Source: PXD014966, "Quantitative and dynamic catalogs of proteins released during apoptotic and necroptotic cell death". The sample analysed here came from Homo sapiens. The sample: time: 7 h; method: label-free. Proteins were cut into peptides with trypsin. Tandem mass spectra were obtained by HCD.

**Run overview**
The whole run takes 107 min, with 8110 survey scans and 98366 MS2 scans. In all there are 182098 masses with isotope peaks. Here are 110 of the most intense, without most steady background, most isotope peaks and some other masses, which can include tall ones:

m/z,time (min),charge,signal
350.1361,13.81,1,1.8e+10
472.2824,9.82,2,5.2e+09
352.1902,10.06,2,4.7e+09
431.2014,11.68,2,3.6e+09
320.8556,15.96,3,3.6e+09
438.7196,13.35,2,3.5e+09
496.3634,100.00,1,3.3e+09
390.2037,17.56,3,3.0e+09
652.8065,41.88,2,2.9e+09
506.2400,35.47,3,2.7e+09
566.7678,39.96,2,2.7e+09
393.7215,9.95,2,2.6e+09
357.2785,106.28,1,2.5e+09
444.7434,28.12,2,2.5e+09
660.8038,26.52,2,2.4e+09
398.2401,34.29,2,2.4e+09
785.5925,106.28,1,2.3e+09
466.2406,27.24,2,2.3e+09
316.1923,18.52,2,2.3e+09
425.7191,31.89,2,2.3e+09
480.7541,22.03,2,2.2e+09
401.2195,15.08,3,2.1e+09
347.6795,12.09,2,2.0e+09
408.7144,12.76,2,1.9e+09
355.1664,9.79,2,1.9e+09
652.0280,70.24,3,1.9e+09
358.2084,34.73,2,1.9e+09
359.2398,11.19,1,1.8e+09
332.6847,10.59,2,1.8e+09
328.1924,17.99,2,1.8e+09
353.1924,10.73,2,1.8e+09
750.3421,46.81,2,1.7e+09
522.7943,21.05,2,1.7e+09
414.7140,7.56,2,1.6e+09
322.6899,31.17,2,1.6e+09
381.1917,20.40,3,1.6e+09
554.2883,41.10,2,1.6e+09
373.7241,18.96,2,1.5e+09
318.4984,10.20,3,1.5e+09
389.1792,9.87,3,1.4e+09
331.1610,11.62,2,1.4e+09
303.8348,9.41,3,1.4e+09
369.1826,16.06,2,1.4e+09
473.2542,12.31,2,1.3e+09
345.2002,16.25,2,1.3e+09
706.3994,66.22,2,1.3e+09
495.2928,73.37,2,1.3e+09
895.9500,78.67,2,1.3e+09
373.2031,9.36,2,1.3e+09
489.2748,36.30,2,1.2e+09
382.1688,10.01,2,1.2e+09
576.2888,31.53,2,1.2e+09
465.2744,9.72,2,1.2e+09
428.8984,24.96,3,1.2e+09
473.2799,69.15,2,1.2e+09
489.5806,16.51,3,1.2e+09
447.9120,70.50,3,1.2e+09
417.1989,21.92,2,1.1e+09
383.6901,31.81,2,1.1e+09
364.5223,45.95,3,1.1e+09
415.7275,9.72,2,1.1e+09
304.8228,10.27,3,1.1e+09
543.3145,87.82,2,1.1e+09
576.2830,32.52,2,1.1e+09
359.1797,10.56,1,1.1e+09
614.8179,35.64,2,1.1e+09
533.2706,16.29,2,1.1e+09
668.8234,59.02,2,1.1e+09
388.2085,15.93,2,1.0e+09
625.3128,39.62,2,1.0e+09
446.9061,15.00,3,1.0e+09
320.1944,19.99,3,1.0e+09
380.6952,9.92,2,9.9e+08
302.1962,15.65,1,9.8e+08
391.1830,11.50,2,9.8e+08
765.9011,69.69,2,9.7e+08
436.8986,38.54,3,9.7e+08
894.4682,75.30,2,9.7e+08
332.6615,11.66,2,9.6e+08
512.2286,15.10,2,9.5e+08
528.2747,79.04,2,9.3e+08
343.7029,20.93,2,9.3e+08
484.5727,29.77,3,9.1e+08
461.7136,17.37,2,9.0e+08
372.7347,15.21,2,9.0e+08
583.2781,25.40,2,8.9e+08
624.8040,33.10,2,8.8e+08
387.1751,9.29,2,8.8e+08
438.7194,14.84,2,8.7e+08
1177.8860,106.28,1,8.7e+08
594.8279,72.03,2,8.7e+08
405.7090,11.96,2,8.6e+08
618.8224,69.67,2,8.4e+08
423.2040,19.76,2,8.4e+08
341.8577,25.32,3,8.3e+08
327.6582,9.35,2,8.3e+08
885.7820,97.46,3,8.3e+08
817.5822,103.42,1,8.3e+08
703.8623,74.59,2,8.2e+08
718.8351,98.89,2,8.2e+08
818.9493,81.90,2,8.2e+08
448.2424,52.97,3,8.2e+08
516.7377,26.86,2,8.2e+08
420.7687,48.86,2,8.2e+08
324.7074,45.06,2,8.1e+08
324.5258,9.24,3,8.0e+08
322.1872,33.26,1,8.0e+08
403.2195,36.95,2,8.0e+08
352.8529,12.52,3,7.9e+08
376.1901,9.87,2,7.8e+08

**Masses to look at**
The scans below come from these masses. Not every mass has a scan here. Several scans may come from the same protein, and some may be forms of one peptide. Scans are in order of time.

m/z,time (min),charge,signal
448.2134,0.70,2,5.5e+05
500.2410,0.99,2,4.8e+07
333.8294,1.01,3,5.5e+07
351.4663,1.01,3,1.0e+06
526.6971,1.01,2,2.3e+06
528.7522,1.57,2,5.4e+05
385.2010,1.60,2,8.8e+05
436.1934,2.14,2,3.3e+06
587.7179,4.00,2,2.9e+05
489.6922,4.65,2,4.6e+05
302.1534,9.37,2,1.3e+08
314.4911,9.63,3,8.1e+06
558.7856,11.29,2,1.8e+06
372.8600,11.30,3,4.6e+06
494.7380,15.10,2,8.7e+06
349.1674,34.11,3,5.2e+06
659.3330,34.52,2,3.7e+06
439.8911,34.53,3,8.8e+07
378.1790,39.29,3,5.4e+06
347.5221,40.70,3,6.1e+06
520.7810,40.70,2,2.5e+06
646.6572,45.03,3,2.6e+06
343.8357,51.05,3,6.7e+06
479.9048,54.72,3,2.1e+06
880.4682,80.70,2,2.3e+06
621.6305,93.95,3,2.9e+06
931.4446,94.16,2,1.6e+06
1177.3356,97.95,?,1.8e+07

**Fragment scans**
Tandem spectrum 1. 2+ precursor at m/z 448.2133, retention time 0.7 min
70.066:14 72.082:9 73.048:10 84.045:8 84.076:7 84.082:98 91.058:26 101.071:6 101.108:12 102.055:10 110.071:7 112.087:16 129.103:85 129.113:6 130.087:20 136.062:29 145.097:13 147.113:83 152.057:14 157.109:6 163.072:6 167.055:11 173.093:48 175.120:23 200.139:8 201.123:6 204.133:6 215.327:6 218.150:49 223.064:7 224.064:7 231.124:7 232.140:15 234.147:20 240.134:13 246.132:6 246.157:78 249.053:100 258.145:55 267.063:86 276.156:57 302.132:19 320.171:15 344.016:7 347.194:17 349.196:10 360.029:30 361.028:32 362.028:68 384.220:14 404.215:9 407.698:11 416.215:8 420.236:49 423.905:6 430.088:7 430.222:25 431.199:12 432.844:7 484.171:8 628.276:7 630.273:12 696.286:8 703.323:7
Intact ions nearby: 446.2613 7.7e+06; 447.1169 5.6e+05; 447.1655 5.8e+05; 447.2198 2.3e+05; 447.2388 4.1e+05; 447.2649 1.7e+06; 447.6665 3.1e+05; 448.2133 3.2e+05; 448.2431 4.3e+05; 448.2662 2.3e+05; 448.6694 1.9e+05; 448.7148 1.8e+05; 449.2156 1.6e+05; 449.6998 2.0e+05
Peaks accounted for: {"Imm-E-H2O": 84.045, "Imm-K-NH3": 84.082, "a(1)": 101.108, "Imm-E": 102.055, "y(1)-H2O": 129.103, "y(1)-NH3": 130.087, "y(1)": 147.113, "b(2)": 200.139, "y(2)-NH3": 201.123, "y(2)": 218.150, "y(3)": 347.194, "precursor-CH4SO++": 416.215, "y(6)": 696.286, "y(7)-CH4SO": 703.323}
Possible sequences:
1. KADSM[+15.9949]EAK, 0.90
Source protein: Rho GTPase-activating protein 30 (ARHGAP30, Q7Z6I6)

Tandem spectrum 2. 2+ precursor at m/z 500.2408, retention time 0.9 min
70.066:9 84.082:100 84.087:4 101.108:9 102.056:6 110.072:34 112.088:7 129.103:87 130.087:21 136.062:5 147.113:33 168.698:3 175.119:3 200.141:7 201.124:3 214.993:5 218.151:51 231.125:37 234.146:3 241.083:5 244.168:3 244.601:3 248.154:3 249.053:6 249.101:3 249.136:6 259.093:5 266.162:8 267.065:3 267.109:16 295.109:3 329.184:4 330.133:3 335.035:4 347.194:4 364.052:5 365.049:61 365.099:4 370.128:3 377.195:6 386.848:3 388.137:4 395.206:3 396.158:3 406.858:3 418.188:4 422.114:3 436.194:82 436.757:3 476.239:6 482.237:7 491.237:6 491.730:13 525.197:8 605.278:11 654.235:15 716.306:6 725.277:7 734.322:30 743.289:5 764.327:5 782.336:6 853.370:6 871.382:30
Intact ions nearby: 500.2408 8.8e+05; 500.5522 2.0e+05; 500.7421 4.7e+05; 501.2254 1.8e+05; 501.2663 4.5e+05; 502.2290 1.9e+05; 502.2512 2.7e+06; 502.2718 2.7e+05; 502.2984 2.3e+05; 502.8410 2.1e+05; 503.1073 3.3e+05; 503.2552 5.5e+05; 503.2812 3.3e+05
Peaks accounted for: {"Imm-K-NH3": 84.082, "a(1)": 101.108, "Imm-E": 102.056, "Imm-H": 110.072, "y(1)-H2O": 129.103, "y(1)-NH3": 130.087, "y(1)": 147.113, "y(2)-H2O": 200.141, "y(2)-NH3": 201.124, "y(2)": 218.151, "int. EE-H2O": 241.083, "b(2)-H2O": 248.154, "int. HE-H2O": 249.101, "b(2)-NH3": 249.136, "int. EE": 259.093, "b(2)": 266.162, "int. HE": 267.109, "y(3)-H2O": 329.184, "int. EEA": 330.133, "y(3)": 347.194, "int. EEE-H2O": 370.128, "b(3)-H2O": 377.195, "int. EEE": 388.137, "b(3)": 395.206, "b(7)-H2O++": 418.188, "y(7)++": 436.194, "y(4)": 476.239, "precursor-H2O++": 491.237, "precursor-NH3++": 491.730, "int. HEEE": 525.197, "y(5)": 605.278, "y(6)-H2O": 716.306, "y(6)": 734.322, "b(6)-H2O": 764.327, "b(6)": 782.336, "b(7)": 853.370, "y(7)": 871.382}
Possible sequences:
1. KHEEEEAK, 0.99
Source protein: Proteasome subunit alpha type-4 (PSMA4, P25789)

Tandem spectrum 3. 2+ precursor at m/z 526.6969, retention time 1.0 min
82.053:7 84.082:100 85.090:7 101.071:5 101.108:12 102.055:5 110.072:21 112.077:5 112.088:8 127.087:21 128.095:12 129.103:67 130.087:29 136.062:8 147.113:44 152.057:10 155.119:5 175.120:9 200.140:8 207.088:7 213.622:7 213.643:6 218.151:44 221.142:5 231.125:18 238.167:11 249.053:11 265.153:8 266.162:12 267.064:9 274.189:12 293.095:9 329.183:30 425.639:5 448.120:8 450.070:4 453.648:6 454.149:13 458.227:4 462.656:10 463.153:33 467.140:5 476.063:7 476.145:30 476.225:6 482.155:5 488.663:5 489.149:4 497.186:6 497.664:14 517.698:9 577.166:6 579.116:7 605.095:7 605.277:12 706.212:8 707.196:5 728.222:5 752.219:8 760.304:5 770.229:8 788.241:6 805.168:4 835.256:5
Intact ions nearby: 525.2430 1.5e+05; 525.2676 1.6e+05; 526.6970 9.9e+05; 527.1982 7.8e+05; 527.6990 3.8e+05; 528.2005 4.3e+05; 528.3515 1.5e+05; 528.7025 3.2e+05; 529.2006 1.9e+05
Against scan 2, this peptide measures about 52.91 Da heavier. Recurring here: that scan's b(2), y(1), y(2) and y(5). Shifted by that mass, divided by the ion's charge: that scan's b(3) to 448.120, b(6) to 835.256, y(7)++ to 462.656.
Peaks accounted for: {"Imm-K-NH3": 84.082, "a(1)": 101.108, "Imm-E": 102.055, "Imm-H": 110.072, "y(1)-H2O": 129.103, "y(1)-NH3": 130.087, "y(1)": 147.113, "y(2)-H2O": 200.140, "y(2)": 218.151, "a(2)": 238.167, "b(2)": 266.162, "y(3)-H2O": 329.183, "b(3)": 448.120, "b(7)++": 453.648, "y(7)-NH3++": 454.149, "y(4)-H2O": 458.227, "y(7)++": 462.656, "precursor-H2O++": 517.698, "b(4)": 577.166, "y(5)": 605.277, "b(5)": 706.212, "b(6)": 835.256}
Possible sequences:
1. KHEEEEAK with an iron(III) ion in place of three protons (+52.911 Da) (unlocalised), 0.90
Source protein: Proteasome subunit alpha type-4 (PSMA4, P25789)

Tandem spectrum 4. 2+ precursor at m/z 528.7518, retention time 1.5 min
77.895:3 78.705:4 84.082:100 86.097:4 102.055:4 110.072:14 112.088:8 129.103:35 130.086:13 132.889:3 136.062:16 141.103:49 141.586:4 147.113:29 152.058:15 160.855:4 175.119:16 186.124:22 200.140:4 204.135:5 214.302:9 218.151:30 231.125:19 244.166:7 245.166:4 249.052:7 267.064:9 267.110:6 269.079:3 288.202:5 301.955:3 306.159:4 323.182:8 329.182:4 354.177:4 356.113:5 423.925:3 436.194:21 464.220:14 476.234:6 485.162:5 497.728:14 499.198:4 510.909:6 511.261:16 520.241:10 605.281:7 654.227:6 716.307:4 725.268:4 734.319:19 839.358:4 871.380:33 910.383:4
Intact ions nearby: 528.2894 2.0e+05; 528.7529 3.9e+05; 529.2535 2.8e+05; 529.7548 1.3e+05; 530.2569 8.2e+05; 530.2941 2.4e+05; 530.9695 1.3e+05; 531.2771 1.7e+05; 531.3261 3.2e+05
Against scan 2, this peptide measures about 57.02 Da heavier. Recurring here: that scan's y(1), y(2), y(4), y(5), y(6), y(7) and y(7)++. Moved by the same mass: scan 2's b(2) to 323.182, b(6) to 839.358, b(7) to 910.383.
Peaks accounted for: {"Imm-K-NH3": 84.082, "Imm-E": 102.055, "Imm-H": 110.072, "y(1)-H2O": 129.103, "y(1)-NH3": 130.086, "y(1)": 147.113, "b(1)": 186.124, "y(2)-H2O": 200.140, "y(2)": 218.151, "b(2)-NH3": 306.159, "b(2)": 323.182, "y(3)-H2O": 329.182, "y(7)++": 436.194, "y(4)": 476.234, "precursor-NH3++": 520.241, "y(5)": 605.281, "y(6)-H2O": 716.307, "y(6)": 734.319, "b(6)": 839.358, "y(7)": 871.380, "b(7)": 910.383}
Possible sequences:
1. [+57.0215]-KHEEEEAK, 0.85
Source protein: Proteasome subunit alpha type-4 (PSMA4, P25789)

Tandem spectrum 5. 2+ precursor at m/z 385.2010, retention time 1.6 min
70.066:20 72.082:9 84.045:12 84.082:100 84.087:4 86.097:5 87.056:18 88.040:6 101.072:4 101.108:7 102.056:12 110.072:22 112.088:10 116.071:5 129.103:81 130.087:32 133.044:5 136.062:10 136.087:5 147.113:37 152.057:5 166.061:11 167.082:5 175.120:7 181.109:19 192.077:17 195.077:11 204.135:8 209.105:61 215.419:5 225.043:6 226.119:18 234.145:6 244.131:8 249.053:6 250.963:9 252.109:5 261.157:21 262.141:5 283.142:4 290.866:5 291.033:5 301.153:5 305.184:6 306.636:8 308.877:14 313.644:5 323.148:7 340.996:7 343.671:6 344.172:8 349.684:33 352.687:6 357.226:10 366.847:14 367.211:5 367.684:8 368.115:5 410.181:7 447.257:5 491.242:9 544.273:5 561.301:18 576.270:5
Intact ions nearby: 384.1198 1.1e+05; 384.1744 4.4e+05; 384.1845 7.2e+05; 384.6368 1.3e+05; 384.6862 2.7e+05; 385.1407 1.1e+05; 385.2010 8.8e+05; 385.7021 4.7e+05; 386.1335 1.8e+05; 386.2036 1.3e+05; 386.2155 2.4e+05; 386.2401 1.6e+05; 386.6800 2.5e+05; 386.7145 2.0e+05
Peaks accounted for: {"Imm-V": 72.082, "Imm-K-NH3": 84.082, "Imm-N": 87.056, "Imm-K": 101.108, "Imm-H": 110.072, "y(1)-H2O": 129.103, "y(1)-NH3": 130.087, "y(1)": 147.113, "a(2)": 181.109, "b(2)": 209.105, "y(2)-NH3": 244.131, "y(2)": 261.157, "int. NSV-H2O": 283.142, "int. NSV": 301.153, "b(3)": 323.148, "y(6)++": 349.684, "b(4)": 410.181, "y(4)": 447.257, "b(5)-H2O": 491.242, "y(5)-NH3": 544.273, "y(5)": 561.301}
Possible sequences:
1. AHNSVNK, 0.99
Source protein: Msx2-interacting protein (SPEN, Q96T58)

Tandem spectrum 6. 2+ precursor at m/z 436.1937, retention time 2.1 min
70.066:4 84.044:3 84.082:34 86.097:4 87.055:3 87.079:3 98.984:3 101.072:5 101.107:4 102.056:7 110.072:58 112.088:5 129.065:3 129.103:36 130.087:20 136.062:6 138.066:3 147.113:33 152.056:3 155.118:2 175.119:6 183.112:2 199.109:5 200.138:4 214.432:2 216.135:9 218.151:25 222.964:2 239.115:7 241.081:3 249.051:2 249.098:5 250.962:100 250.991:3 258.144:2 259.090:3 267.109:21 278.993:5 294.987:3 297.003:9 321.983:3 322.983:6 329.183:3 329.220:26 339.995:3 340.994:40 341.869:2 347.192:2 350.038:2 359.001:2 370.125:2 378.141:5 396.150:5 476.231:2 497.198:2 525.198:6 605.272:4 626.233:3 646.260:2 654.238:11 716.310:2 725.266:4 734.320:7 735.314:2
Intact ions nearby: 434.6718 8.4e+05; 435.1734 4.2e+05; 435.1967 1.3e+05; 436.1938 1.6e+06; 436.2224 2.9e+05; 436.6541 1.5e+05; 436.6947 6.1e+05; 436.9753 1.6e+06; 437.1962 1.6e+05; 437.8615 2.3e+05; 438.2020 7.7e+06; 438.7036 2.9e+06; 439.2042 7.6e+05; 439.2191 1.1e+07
Compared with scan 2, this peptide measures about 128.09 Da lighter. The peaks in common include that scan's y(1), y(2), y(3), y(4), y(5) and y(6). Moved by the same mass: that scan's b(3) to 267.109 (b(2) here), b(6) to 654.238 (b(5) here), b(7) to 725.266 (b(6) here).
Peaks accounted for: {"Imm-E-H2O": 84.044, "Imm-K-NH3": 84.082, "Imm-K": 101.107, "Imm-E": 102.056, "Imm-H": 110.072, "y(1)-H2O": 129.103, "y(1)-NH3": 130.087, "y(1)": 147.113, "y(2)-H2O": 200.138, "y(2)": 218.151, "a(2)": 239.115, "b(2)-H2O": 249.098, "b(2)": 267.109, "y(3)-H2O": 329.183, "y(3)": 347.192, "b(3)-H2O": 378.141, "b(3)": 396.150, "y(4)": 476.231, "a(4)": 497.198, "b(4)": 525.198, "y(5)": 605.272, "b(5)": 654.238, "y(6)-H2O": 716.310, "b(6)": 725.266, "y(6)": 734.320}
Possible sequences:
1. HEEEEAK, 0.99
Source protein: Proteasome subunit alpha type-4 (PSMA4, P25789)

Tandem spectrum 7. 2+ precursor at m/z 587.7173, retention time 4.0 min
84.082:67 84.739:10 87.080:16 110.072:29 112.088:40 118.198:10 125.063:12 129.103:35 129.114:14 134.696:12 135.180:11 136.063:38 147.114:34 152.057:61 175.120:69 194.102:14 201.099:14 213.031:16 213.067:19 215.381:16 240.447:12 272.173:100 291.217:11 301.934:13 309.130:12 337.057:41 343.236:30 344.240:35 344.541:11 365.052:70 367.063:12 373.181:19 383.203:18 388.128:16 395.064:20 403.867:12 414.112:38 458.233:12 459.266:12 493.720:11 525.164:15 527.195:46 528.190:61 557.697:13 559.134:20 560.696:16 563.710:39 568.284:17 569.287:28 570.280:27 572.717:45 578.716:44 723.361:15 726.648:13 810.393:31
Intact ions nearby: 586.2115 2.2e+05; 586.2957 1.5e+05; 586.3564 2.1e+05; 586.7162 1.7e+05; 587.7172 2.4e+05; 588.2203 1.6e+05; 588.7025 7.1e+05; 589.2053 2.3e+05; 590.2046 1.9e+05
Peaks accounted for: no assignments
Possible sequences: not identified

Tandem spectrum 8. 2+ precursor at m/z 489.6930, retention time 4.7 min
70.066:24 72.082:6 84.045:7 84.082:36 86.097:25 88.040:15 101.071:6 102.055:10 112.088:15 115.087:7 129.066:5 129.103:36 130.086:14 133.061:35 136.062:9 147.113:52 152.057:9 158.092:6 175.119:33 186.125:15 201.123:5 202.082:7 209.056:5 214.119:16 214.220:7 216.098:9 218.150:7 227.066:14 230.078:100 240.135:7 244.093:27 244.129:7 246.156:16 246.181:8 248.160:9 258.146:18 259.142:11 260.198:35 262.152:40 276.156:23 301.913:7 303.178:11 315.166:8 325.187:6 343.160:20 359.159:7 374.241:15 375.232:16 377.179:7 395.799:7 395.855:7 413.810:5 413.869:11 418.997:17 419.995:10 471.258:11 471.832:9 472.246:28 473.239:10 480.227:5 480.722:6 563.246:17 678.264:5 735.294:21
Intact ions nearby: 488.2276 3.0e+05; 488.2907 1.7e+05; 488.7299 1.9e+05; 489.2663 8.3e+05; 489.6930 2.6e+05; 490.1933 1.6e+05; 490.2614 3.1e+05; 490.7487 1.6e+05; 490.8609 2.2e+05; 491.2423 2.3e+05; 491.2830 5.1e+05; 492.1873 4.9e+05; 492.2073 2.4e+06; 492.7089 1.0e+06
Peaks accounted for: {"Imm-E-H2O": 84.045, "a(1)": 88.040, "Imm-Q": 101.071, "Imm-E": 102.055, "Imm-R-NH3": 112.088, "y(1)-NH3": 158.092, "y(1)": 175.119, "a(2)": 216.098, "b(2)-NH3": 227.066, "b(2)": 244.093, "y(2)": 262.152, "y(3)": 377.179, "y(5)": 563.246, "y(6)": 678.264, "y(7)": 735.294}
Possible sequences:
1. DQGDGEDSR, 0.90
Source protein: Rho GTPase-activating protein 30 (ARHGAP30, Q7Z6I6)

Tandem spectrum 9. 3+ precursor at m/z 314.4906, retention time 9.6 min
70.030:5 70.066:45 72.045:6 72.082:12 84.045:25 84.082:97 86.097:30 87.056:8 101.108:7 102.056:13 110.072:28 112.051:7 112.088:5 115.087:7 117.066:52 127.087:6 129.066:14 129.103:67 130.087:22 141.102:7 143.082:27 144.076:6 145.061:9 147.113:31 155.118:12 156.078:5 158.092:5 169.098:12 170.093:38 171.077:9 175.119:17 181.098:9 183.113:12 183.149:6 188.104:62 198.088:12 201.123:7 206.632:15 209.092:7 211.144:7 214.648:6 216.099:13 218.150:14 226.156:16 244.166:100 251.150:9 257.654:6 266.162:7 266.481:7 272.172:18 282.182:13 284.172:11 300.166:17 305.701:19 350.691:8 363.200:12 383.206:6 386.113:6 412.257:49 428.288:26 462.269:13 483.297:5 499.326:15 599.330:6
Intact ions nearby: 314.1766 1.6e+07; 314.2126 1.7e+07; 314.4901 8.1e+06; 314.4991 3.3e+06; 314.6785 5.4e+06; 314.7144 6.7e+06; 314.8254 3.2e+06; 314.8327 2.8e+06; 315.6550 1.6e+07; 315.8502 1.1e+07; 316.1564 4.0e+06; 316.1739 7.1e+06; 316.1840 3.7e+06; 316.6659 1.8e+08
Peaks accounted for: {"Imm-Q-NH3": 84.045, "Imm-K-NH3": 84.082, "Imm-L/I": 86.097, "Imm-N": 87.056, "Imm-K": 101.108, "Imm-H": 110.072, "y(1)-H2O": 129.103, "y(1)-NH3": 130.087, "y(1)": 147.113, "y(2)-H2O": 266.162, "y(2)": 284.172, "b(3)-NH3": 386.113}
Possible sequences:
1. QC[+57.0215]NAAIHK, 0.90
Source protein: Protein kinase C delta type (PRKCD, Q05655) (or a close relative)

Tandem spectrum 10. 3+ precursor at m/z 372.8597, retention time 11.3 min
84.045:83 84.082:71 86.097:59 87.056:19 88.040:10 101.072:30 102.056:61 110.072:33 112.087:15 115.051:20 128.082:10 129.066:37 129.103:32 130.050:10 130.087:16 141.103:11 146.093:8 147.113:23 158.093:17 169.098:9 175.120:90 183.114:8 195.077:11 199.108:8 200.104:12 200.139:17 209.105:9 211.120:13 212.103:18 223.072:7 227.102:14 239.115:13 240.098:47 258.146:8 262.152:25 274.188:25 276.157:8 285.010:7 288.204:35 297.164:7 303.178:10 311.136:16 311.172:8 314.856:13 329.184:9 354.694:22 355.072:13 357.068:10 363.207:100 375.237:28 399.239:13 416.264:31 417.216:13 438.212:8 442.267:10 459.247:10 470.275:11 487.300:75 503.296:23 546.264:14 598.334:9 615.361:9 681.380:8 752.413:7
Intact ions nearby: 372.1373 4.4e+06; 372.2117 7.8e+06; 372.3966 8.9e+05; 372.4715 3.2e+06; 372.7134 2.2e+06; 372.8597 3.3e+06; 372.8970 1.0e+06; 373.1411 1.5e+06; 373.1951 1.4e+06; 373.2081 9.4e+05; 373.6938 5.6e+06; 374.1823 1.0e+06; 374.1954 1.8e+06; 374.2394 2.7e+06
Peaks accounted for: {"Imm-E-H2O": 84.045, "Imm-K-NH3": 84.082, "Imm-L/I": 86.097, "Imm-N": 87.056, "Imm-Q": 101.072, "Imm-E": 102.056, "Imm-R-NH3": 112.087, "y(1)-NH3": 158.093, "y(1)": 175.120, "b(2)-NH3": 183.114, "b(2)": 200.139, "y(2)": 303.178, "b(3)-H2O": 311.172, "b(3)": 329.184, "b(4)": 442.267, "y(4)": 546.264}
Possible sequences:
1. KAELEENQR, 0.99
Source protein: Transcriptional regulator ATRX (ATRX, P46100)

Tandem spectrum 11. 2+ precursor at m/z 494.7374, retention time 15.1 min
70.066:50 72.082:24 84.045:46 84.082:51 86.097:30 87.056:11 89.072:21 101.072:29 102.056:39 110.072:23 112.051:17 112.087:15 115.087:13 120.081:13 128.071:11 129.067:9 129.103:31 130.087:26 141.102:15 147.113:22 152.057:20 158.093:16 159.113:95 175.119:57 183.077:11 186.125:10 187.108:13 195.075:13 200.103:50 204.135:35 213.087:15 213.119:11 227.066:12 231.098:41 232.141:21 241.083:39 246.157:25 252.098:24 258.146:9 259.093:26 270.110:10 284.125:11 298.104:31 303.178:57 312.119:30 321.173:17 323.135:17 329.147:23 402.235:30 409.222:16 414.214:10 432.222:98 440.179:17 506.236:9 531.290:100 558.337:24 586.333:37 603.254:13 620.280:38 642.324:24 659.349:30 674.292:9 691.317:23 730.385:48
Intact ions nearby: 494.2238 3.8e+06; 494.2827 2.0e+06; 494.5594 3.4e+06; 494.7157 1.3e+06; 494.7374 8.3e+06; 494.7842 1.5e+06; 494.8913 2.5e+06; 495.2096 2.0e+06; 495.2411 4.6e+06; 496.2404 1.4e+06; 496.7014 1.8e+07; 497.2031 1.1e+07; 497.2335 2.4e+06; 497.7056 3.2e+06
Peaks accounted for: {"Imm-V": 72.082, "Imm-E-H2O": 84.045, "Imm-Q": 101.072, "a(1)": 102.056, "Imm-R-NH3": 112.087, "y(1)-NH3": 158.093, "y(1)": 175.119, "a(2)": 231.098, "y(2)": 232.141, "b(2)-H2O": 241.083, "b(2)": 259.093, "y(3)": 303.178, "b(3)-H2O": 312.119, "y(6)-H2O++": 321.173, "int. EAQ": 329.147, "y(4)-H2O": 414.214, "y(4)": 432.222, "b(4)-H2O": 440.179, "y(5)": 531.290, "y(6)-NH3": 642.324, "y(6)": 659.349, "y(7)": 730.385}
Possible sequences:
1. EEAQVEAGR, 0.99
Source protein: Rho GTPase-activating protein 30 (ARHGAP30, Q7Z6I6)

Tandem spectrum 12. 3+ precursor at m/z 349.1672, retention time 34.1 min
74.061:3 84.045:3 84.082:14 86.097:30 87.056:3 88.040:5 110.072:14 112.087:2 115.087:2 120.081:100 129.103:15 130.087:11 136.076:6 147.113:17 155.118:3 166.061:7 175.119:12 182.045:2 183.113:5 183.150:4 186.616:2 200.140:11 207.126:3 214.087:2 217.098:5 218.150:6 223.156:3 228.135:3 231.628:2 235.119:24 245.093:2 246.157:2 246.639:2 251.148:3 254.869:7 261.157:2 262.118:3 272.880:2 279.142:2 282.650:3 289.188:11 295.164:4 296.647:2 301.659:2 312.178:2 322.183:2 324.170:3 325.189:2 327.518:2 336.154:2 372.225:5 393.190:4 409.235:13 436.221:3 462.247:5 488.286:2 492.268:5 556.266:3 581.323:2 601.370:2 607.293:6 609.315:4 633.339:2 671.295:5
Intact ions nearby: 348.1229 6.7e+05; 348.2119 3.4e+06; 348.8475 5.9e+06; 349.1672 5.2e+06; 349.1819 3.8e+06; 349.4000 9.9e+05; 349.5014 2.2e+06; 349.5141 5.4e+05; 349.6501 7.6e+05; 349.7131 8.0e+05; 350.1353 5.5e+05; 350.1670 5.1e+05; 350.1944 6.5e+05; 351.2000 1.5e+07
Peaks accounted for: {"Imm-L/I": 86.097, "Imm-N": 87.056, "Imm-D": 88.040, "Imm-H": 110.072, "Imm-R-NH3": 112.087, "Imm-F": 120.081, "y(1)": 175.119, "int. NI-CO": 200.140, "int. PH-CO": 207.126, "int. NI": 228.135, "int. PH": 235.119, "b(2)-NH3": 245.093, "b(2)": 262.118, "y(2)": 312.178, "y(5)++": 336.154, "y(3)": 409.235, "y(4)-CH4SO": 492.268, "y(4)": 556.266, "y(5)-CH4SO": 607.293, "y(5)": 671.295}
Possible sequences:
1. FNIDM[+15.9949]PHR, 0.99
Source protein: Protein kinase C delta type (PRKCD, Q05655)

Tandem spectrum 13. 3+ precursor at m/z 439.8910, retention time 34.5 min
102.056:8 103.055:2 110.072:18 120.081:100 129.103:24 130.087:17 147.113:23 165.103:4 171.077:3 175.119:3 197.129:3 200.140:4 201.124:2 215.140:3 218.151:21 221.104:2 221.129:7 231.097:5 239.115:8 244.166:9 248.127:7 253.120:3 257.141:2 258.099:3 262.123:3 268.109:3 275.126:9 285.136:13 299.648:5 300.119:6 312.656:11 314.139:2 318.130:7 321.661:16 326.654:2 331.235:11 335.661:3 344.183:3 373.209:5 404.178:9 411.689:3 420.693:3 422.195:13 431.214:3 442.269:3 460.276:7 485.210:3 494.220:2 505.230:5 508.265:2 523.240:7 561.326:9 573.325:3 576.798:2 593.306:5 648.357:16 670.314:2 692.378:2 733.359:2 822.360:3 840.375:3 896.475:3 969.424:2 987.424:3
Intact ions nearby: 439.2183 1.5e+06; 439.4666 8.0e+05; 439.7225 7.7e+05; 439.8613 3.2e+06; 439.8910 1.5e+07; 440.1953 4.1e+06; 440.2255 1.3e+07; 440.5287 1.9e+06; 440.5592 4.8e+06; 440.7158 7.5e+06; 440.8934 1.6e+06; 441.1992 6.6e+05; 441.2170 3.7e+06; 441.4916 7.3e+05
Peaks accounted for: {"Imm-E": 102.056, "Imm-H": 110.072, "Imm-F": 120.081, "y(1)-H2O": 129.103, "y(1)-NH3": 130.087, "y(1)": 147.113, "y(2)-H2O": 200.140, "y(2)-NH3": 201.124, "y(2)": 218.151, "int. HT-H2O": 221.104, "int. TE": 231.097, "int. HT": 239.115, "b(4)-H2O++": 253.120, "a(2)": 257.141, "b(4)++": 262.123, "int. HH": 275.126, "b(2)": 285.136, "int. STE-H2O": 300.119, "int. STE": 318.130, "b(5)-H2O++": 326.654, "y(3)": 331.235, "b(5)++": 335.661, "int. TEI": 344.183, "b(7)-H2O++": 420.693, "b(3)": 422.195, "int. STEI": 431.214, "y(4)-H2O": 442.269, "y(4)": 460.276, "b(8)-H2O++": 485.210, "b(8)++": 494.220, "b(4)-H2O": 505.230, "y(9)-H2O++": 508.265, "b(4)": 523.240, "y(5)": 561.326, "y(10)-H2O++": 576.798, "y(6)": 648.357, "b(5)": 670.314, "b(7)-H2O": 840.375, "y(8)": 896.475, "b(8)-H2O": 969.424}
Possible sequences:
1. FHHTFSTEIAK, 0.99
Source protein: Protein disulfide-isomerase A4 (PDIA4, P13667)

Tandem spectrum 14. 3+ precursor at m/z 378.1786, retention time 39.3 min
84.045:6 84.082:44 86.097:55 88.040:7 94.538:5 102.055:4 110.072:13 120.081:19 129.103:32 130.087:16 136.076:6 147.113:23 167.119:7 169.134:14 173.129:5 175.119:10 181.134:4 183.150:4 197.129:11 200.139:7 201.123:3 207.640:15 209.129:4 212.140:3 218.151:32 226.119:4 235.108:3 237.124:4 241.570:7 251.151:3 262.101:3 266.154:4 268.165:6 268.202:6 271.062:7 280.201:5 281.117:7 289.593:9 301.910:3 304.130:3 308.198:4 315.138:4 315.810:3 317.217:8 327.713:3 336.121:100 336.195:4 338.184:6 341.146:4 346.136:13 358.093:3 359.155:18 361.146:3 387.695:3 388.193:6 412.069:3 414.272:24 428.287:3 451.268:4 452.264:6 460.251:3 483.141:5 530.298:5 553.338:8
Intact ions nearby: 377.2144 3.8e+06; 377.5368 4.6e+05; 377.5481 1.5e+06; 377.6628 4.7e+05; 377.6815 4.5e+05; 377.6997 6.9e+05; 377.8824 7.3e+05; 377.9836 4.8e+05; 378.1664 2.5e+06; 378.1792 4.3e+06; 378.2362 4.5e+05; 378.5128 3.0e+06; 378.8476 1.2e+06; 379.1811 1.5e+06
Peaks accounted for: {"Imm-K-NH3": 84.082, "Imm-L/I": 86.097, "Imm-D": 88.040, "y(1)-H2O": 129.103, "y(1)-NH3": 130.087, "y(1)": 147.113, "y(2)-H2O": 200.139, "y(2)-NH3": 201.123, "y(4)++": 207.640, "y(2)": 218.151, "int. PVA": 268.165, "int. PPI": 308.198, "y(3)": 317.217, "b(3)": 412.069, "y(4)": 414.272}
Possible sequences:
1. DKDPPIPVAK and an iron(III) ion in place of three protons (+52.911 Da), position not fixed by the fragments, 0.90
Source protein: Protein disulfide-isomerase A4 (PDIA4, P13667)

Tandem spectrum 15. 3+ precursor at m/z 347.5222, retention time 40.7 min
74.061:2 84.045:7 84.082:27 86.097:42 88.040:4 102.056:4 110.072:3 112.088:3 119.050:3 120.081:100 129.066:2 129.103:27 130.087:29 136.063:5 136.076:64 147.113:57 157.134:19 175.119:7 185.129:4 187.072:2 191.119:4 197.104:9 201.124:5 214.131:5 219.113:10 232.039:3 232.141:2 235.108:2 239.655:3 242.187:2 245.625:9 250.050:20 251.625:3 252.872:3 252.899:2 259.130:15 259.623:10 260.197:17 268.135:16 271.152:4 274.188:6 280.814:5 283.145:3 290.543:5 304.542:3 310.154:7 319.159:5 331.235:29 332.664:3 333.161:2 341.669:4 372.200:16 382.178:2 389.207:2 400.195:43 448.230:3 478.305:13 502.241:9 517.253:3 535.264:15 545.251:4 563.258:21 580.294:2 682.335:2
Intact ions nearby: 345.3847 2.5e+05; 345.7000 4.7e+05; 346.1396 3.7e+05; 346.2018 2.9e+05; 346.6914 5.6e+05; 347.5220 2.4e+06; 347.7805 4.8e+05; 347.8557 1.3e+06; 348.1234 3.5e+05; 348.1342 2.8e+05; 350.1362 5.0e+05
Peaks accounted for: {"y(1)++": 74.061, "Imm-E-H2O": 84.045, "Imm-K-NH3": 84.082, "Imm-L/I": 86.097, "Imm-E": 102.056, "Imm-R-NH3": 112.088, "Imm-F": 120.081, "y(1)-H2O": 129.103, "y(1)-NH3": 130.087, "Imm-Y": 136.076, "y(1)": 147.113, "int. AI-CO": 157.134, "int. AI": 185.129, "int. GE": 187.072, "int. FA-CO": 191.119, "b(2)-NH3": 197.104, "b(2)": 214.131, "int. FA": 219.113, "y(4)++": 239.655, "y(2)-H2O": 242.187, "y(2)": 260.197, "b(3)": 271.152, "y(3)": 331.235, "a(4)": 372.200, "int. YFA": 382.178, "b(4)": 400.195, "y(4)": 478.305, "a(5)": 535.264, "b(5)-H2O": 545.251, "b(5)": 563.258}
Possible sequences:
1. GRGEYFAIK, 0.99
Source protein: Protein kinase C delta type (PRKCD, Q05655)

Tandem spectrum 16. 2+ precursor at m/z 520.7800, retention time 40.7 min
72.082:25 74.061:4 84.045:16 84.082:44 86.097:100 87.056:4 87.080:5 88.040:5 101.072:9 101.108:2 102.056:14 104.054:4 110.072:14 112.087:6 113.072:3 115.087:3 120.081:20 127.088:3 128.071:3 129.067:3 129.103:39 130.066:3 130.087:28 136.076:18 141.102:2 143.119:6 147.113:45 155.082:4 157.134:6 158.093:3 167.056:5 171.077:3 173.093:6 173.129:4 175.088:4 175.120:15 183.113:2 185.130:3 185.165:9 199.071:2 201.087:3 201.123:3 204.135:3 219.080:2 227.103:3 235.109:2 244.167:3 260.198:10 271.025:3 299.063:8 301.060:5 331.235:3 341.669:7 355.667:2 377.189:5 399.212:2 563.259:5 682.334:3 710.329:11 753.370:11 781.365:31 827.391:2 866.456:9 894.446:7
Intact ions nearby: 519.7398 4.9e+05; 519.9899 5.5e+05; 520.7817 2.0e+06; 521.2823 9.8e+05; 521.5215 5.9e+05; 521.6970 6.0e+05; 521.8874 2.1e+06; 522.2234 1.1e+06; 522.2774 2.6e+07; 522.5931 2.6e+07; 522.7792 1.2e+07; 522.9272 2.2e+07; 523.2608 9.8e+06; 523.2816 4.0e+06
The same neutral mass as scan 15, in a different charge state and at about the same time. The peaks in common include scan 15's b(5), y(1), y(2) and y(3).
Peaks accounted for: {"Imm-E-H2O": 84.045, "Imm-K-NH3": 84.082, "Imm-L/I": 86.097, "Imm-K": 101.108, "Imm-E": 102.056, "Imm-R-NH3": 112.087, "Imm-F": 120.081, "y(1)-H2O": 129.103, "y(1)-NH3": 130.087, "Imm-Y": 136.076, "y(1)": 147.113, "int. AI-CO": 157.134, "int. AI": 185.130, "y(2)": 260.198, "y(3)": 331.235, "b(6)++": 355.667, "b(5)": 563.259, "a(6)": 682.334, "b(6)": 710.329, "a(7)": 753.370, "b(7)": 781.365, "a(8)": 866.456, "b(8)": 894.446}
Possible sequences:
1. GRGEYFAIK, 0.90
Source protein: Protein kinase C delta type (PRKCD, Q05655)

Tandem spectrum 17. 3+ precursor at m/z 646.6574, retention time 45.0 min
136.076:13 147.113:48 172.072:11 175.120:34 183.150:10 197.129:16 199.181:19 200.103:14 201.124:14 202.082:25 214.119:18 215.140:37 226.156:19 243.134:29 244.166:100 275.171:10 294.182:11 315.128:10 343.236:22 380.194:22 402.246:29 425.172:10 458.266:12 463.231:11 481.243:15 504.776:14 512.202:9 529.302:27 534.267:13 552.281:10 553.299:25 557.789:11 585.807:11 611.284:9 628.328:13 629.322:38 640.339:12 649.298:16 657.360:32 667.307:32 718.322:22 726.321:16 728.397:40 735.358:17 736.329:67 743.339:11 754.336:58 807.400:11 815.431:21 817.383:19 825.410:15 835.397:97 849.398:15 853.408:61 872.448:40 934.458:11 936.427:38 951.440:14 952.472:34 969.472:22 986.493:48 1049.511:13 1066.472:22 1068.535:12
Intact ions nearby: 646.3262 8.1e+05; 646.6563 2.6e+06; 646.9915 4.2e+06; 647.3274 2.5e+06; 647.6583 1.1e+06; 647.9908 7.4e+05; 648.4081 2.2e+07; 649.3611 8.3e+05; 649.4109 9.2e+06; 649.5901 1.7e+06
Peaks accounted for: {"y(1)": 147.113, "int. NG": 172.072, "int. VP": 197.129, "int. AQ": 200.103, "int. VN": 214.119, "a(2)": 215.140, "y(2)-H2O": 226.156, "b(2)": 243.134, "y(2)": 244.166, "int. QAD": 315.128, "y(3)": 343.236, "b(3)": 380.194, "y(4)": 458.266, "b(4)-H2O": 463.231, "b(4)": 481.243, "y(5)": 529.302, "b(5)-H2O": 534.267, "b(5)": 552.281, "y(6)-NH3": 640.339, "b(6)-H2O": 649.298, "y(6)": 657.360, "b(6)": 667.307, "y(7)": 728.397, "b(7)-H2O": 736.329, "b(7)": 754.336, "y(8)": 815.431, "a(8)": 825.410, "b(8)-H2O": 835.397, "b(8)": 853.408, "y(9)": 872.448, "b(9)-H2O": 934.458, "b(9)": 952.472, "y(10)-NH3": 969.472, "y(10)": 986.493, "y(11)-NH3": 1068.535}
Possible sequences:
1. ELHTADSVVNGSAQADVPK, 0.99
Source protein: Protein KTI12 homolog (KTI12, Q96EK9)

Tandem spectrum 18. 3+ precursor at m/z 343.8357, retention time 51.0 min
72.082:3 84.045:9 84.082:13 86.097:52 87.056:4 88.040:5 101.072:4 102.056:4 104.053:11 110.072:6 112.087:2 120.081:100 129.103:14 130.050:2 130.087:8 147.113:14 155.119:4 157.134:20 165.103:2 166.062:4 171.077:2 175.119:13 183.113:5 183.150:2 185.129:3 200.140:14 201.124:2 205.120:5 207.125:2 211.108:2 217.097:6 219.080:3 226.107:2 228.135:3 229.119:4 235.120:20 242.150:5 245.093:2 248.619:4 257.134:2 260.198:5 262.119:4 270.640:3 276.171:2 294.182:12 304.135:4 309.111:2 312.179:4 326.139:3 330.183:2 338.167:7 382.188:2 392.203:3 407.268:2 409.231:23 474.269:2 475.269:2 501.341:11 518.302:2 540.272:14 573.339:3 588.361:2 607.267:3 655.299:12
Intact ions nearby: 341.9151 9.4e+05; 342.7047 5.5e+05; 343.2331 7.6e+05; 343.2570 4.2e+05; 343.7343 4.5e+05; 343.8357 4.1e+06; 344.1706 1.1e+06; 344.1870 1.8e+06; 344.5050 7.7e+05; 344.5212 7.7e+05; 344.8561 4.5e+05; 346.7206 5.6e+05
Relative to scan 12, this peptide measures about 15.99 Da lighter. The peaks in common include that scan's b(2), y(1), y(2) and y(3). Moved by the same mass: scan 12's y(4) to 540.272, y(5) to 655.299.
Peaks accounted for: {"Imm-L/I": 86.097, "Imm-N": 87.056, "Imm-D": 88.040, "Imm-M": 104.053, "Imm-H": 110.072, "Imm-R-NH3": 112.087, "Imm-F": 120.081, "y(1)": 175.119, "int. NI-CO": 200.140, "int. ID-CO": 201.124, "y(3)++": 205.120, "int. PH-CO": 207.125, "int. NI": 228.135, "int. ID": 229.119, "int. PH": 235.120, "b(2)-NH3": 245.093, "b(2)": 262.119, "y(4)++": 270.640, "y(2)": 312.179, "y(3)-NH3": 392.203, "y(3)": 409.231, "y(4)": 540.272, "y(5)": 655.299}
Possible sequences:
1. FNIDMPHR, 0.99
Source protein: Protein kinase C delta type (PRKCD, Q05655)

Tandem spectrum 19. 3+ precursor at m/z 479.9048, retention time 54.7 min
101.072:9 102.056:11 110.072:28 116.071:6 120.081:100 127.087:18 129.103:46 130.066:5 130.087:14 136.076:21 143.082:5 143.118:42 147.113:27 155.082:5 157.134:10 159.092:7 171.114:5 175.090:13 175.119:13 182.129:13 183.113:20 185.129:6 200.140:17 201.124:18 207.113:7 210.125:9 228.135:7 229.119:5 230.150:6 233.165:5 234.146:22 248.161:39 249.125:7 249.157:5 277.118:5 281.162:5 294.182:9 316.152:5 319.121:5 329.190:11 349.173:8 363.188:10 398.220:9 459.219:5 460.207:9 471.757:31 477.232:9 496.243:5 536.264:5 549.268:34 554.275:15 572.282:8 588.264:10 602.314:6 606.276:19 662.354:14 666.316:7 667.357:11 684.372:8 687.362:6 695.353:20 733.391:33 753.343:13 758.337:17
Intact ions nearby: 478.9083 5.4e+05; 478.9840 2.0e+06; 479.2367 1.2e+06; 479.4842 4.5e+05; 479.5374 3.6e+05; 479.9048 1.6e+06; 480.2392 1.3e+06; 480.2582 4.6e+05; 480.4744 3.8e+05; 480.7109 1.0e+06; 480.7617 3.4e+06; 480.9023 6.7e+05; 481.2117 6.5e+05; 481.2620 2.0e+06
Peaks accounted for: {"Imm-Q": 101.072, "Imm-E": 102.056, "Imm-H": 110.072, "Imm-F": 120.081, "y(1)-H2O": 129.103, "y(1)-NH3": 130.087, "y(1)": 147.113, "y(3)++": 175.090, "a(2)": 233.165, "y(2)": 234.146, "y(3)": 349.173, "b(3)": 398.220, "y(4)-H2O": 459.219, "y(4)-NH3": 460.207, "y(4)": 477.232, "b(9)-H2O++": 536.264, "b(5)-H2O": 554.275, "b(5)": 572.282, "y(5)-H2O": 588.264, "y(5)": 606.276, "b(6)-H2O": 667.357, "y(6)": 753.343}
Possible sequences:
1. FLHSSIFEQDSK, 0.99
Source protein: Msx2-interacting protein (SPEN, Q96T58)
Likely also present: QVALWDTK, charge 2, m/z 480.76; its peaks: b(2) 228.135, y(2) 248.161, y(3) 363.188, y(4) 549.268, y(5) 662.354, y(6) 733.391

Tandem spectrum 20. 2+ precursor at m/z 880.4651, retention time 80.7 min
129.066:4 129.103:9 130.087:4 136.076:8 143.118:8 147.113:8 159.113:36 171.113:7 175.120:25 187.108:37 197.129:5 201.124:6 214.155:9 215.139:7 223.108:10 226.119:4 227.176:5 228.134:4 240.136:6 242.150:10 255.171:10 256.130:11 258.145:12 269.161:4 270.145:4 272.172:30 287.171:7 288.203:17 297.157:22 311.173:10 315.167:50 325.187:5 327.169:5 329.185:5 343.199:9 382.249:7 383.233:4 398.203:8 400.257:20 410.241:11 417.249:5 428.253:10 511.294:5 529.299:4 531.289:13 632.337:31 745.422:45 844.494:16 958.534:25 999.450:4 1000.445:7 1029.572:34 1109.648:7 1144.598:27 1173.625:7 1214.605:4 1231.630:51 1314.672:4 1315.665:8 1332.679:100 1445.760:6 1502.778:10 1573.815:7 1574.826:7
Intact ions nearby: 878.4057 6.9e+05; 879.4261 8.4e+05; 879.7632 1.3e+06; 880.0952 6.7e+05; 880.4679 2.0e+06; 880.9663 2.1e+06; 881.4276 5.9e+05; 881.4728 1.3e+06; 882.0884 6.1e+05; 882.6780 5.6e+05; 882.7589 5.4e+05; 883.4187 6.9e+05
Peaks accounted for: {"int. AG": 129.066, "int. VA-CO": 143.118, "a(2)": 159.113, "int. VA": 171.113, "y(1)": 175.120, "b(2)": 187.108, "int. IT-H2O": 197.129, "int. IT": 215.139, "int. VAG": 228.134, "b(3)-H2O": 240.136, "int. AGI": 242.150, "b(3)": 258.145, "a(4)": 287.171, "y(2)": 288.203, "b(4)-H2O": 297.157, "int. LTN-H2O": 311.173, "b(4)": 315.167, "int. LTN": 329.185, "int. AGIT": 343.199, "a(5)": 400.257, "b(5)-H2O": 410.241, "y(3)": 417.249, "b(5)": 428.253, "b(6)": 529.299, "y(4)": 531.289, "y(5)": 632.337, "y(6)": 745.422, "y(7)": 844.494, "y(8)": 958.534, "y(9)": 1029.572, "y(10)": 1144.598, "y(11)-NH3": 1214.605, "y(11)": 1231.630, "y(12)-H2O": 1314.672, "y(12)": 1332.679, "y(13)": 1445.760, "y(14)": 1502.778, "y(15)": 1573.815, "y(15) isotope": 1574.826}
Possible sequences:
1. SVAGITSDANVLTNELR, 0.99
Source protein: Proteasome subunit alpha type-4 (PSMA4, P25789)

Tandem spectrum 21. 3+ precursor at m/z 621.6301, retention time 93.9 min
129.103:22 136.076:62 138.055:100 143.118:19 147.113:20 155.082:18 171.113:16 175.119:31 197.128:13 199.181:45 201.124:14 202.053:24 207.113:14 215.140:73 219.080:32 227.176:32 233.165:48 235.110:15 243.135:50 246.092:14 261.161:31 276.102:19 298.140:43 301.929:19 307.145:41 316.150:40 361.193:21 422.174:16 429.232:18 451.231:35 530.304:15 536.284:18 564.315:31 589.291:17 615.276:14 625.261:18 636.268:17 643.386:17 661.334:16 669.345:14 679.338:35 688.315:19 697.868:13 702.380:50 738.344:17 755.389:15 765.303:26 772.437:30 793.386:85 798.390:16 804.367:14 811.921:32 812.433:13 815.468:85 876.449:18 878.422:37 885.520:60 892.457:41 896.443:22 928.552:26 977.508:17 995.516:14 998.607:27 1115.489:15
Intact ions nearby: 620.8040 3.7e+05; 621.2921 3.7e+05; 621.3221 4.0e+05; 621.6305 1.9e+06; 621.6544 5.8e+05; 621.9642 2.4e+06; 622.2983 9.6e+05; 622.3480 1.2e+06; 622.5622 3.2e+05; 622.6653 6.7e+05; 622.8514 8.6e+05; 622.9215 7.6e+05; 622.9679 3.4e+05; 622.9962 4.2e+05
Peaks accounted for: {"y(1)-H2O": 129.103, "Imm-Y": 136.076, "y(1)": 147.113, "y(2)": 307.145, "y(3)": 422.174, "y(5)": 636.268}
Possible sequences:
1. VLM[+15.9949]SVQYFLEDVDC[+57.0215]K as its M+1 isotope, 0.80
Source protein: Protein kinase C delta type (PRKCD, Q05655), if the peptide is right

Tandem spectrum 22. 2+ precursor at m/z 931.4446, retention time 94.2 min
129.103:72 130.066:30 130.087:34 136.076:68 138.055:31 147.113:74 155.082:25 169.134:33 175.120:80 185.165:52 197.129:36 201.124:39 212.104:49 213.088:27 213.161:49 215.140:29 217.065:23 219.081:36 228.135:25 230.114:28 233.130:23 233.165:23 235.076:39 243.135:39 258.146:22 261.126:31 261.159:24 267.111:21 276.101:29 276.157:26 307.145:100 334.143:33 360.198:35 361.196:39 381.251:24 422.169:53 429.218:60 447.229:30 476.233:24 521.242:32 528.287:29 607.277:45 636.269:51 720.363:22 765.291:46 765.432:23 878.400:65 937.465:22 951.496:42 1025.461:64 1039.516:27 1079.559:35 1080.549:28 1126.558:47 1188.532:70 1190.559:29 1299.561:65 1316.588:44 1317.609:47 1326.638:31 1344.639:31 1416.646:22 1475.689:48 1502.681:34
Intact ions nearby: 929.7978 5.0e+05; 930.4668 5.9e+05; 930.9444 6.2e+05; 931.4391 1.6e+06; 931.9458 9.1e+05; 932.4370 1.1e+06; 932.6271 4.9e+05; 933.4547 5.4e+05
Peaks accounted for: {"y(1)-H2O": 129.103, "y(1)-NH3": 130.087, "Imm-Y": 136.076, "y(1)": 147.113, "a(2)": 185.165, "b(2)": 213.161, "int. LE-CO": 215.140, "int. M[+15.9949]S-H2O": 217.065, "int. VQ": 228.135, "int. FL-CO": 233.165, "int. M[+15.9949]S": 235.076, "int. LE": 243.135, "int. LM[+15.9949]": 261.126, "int. FL": 261.159, "y(2)": 307.145, "int. M[+15.9949]SV": 334.143, "b(3)": 360.198, "y(3)": 422.169, "b(4)-H2O": 429.218, "b(4)": 447.229, "y(4)": 521.242, "b(5)-H2O": 528.287, "y(5)": 636.269, "y(7)": 878.400, "y(8)": 1025.461, "b(9)-H2O": 1079.559, "b(9)-NH3": 1080.549, "y(9)": 1188.532, "y(10)-NH3": 1299.561, "y(10)": 1316.588, "y(12)": 1502.681}
Possible sequences:
1. VLM[+15.9949]SVQYFLEDVDC[+57.0215]K, 0.90
Source protein: Protein kinase C delta type (PRKCD, Q05655)

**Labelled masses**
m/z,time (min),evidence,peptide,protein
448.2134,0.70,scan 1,KADSM[+15.9949]EAK,ARHGAP30
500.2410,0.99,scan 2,KHEEEEAK,PSMA4
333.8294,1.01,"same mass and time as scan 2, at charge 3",KHEEEEAK,PSMA4
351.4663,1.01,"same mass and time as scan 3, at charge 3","KHEEEEAK and an iron(III) ion in place of three protons (+52.911 Da), position not fixed by the fragments",PSMA4
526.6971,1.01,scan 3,"KHEEEEAK, carrying an iron(III) ion in place of three protons (+52.911 Da) at an undetermined site",PSMA4
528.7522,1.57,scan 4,[+57.0215]-KHEEEEAK,PSMA4
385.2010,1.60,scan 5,AHNSVNK,SPEN
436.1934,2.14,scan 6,HEEEEAK,PSMA4
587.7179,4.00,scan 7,not assigned,-
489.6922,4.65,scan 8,DQGDGEDSR,ARHGAP30
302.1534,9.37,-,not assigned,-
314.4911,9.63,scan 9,QC[+57.0215]NAAIHK,PRKCD (or a close relative)
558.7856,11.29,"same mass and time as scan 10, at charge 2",KAELEENQR,ATRX
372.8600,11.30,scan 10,KAELEENQR,ATRX
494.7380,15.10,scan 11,EEAQVEAGR,ARHGAP30
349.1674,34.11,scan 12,FNIDM[+15.9949]PHR,PRKCD
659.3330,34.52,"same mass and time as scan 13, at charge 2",FHHTFSTEIAK,PDIA4
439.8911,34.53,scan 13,FHHTFSTEIAK,PDIA4
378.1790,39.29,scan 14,DKDPPIPVAK with an iron(III) ion in place of three protons (+52.911 Da) (unlocalised),PDIA4
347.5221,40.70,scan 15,GRGEYFAIK,PRKCD
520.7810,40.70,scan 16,GRGEYFAIK,PRKCD
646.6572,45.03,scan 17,ELHTADSVVNGSAQADVPK,KTI12
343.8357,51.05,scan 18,FNIDMPHR,PRKCD
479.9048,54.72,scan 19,FLHSSIFEQDSK,SPEN
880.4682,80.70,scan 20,SVAGITSDANVLTNELR,PSMA4
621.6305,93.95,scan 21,VLM[+15.9949]SVQYFLEDVDC[+57.0215]K as its M+1 isotope (uncertain),"PRKCD, if the peptide is right"
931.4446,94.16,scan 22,VLM[+15.9949]SVQYFLEDVDC[+57.0215]K,PRKCD
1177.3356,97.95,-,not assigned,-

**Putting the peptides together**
- Scans 1, 8 and 11: 3 peptides of Rho GTPase-activating protein 30 (ARHGAP30, Q7Z6I6). These scans cover residues 725-732, 759-767 and 813-821 of its 1101 residues.
- Scans 2, 3, 4, 6 and 20: 3 peptides of Proteasome subunit alpha type-4 (PSMA4, P25789). These scans cover residues 75-91 and 239-246 of its 261 residues.
- Scans 5 and 19: 2 peptides of Msx2-interacting protein (SPEN, Q96T58). These scans cover residues 62-68 and 1530-1541 of its 3664 residues.
- Scans 9, 12, 15, 16, 18 and 22: 4 peptides of Protein kinase C delta type (PRKCD, Q05655). These scans cover residues 114-128, 191-198, 225-232 and 370-378 of its 676 residues. 1 of the peptides could also come from a close relative. Scan 21 may belong here too.
- Scans 13 and 14: 2 peptides of Protein disulfide-isomerase A4 (PDIA4, P13667). These scans cover residues 110-119 and 336-346 of its 645 residues.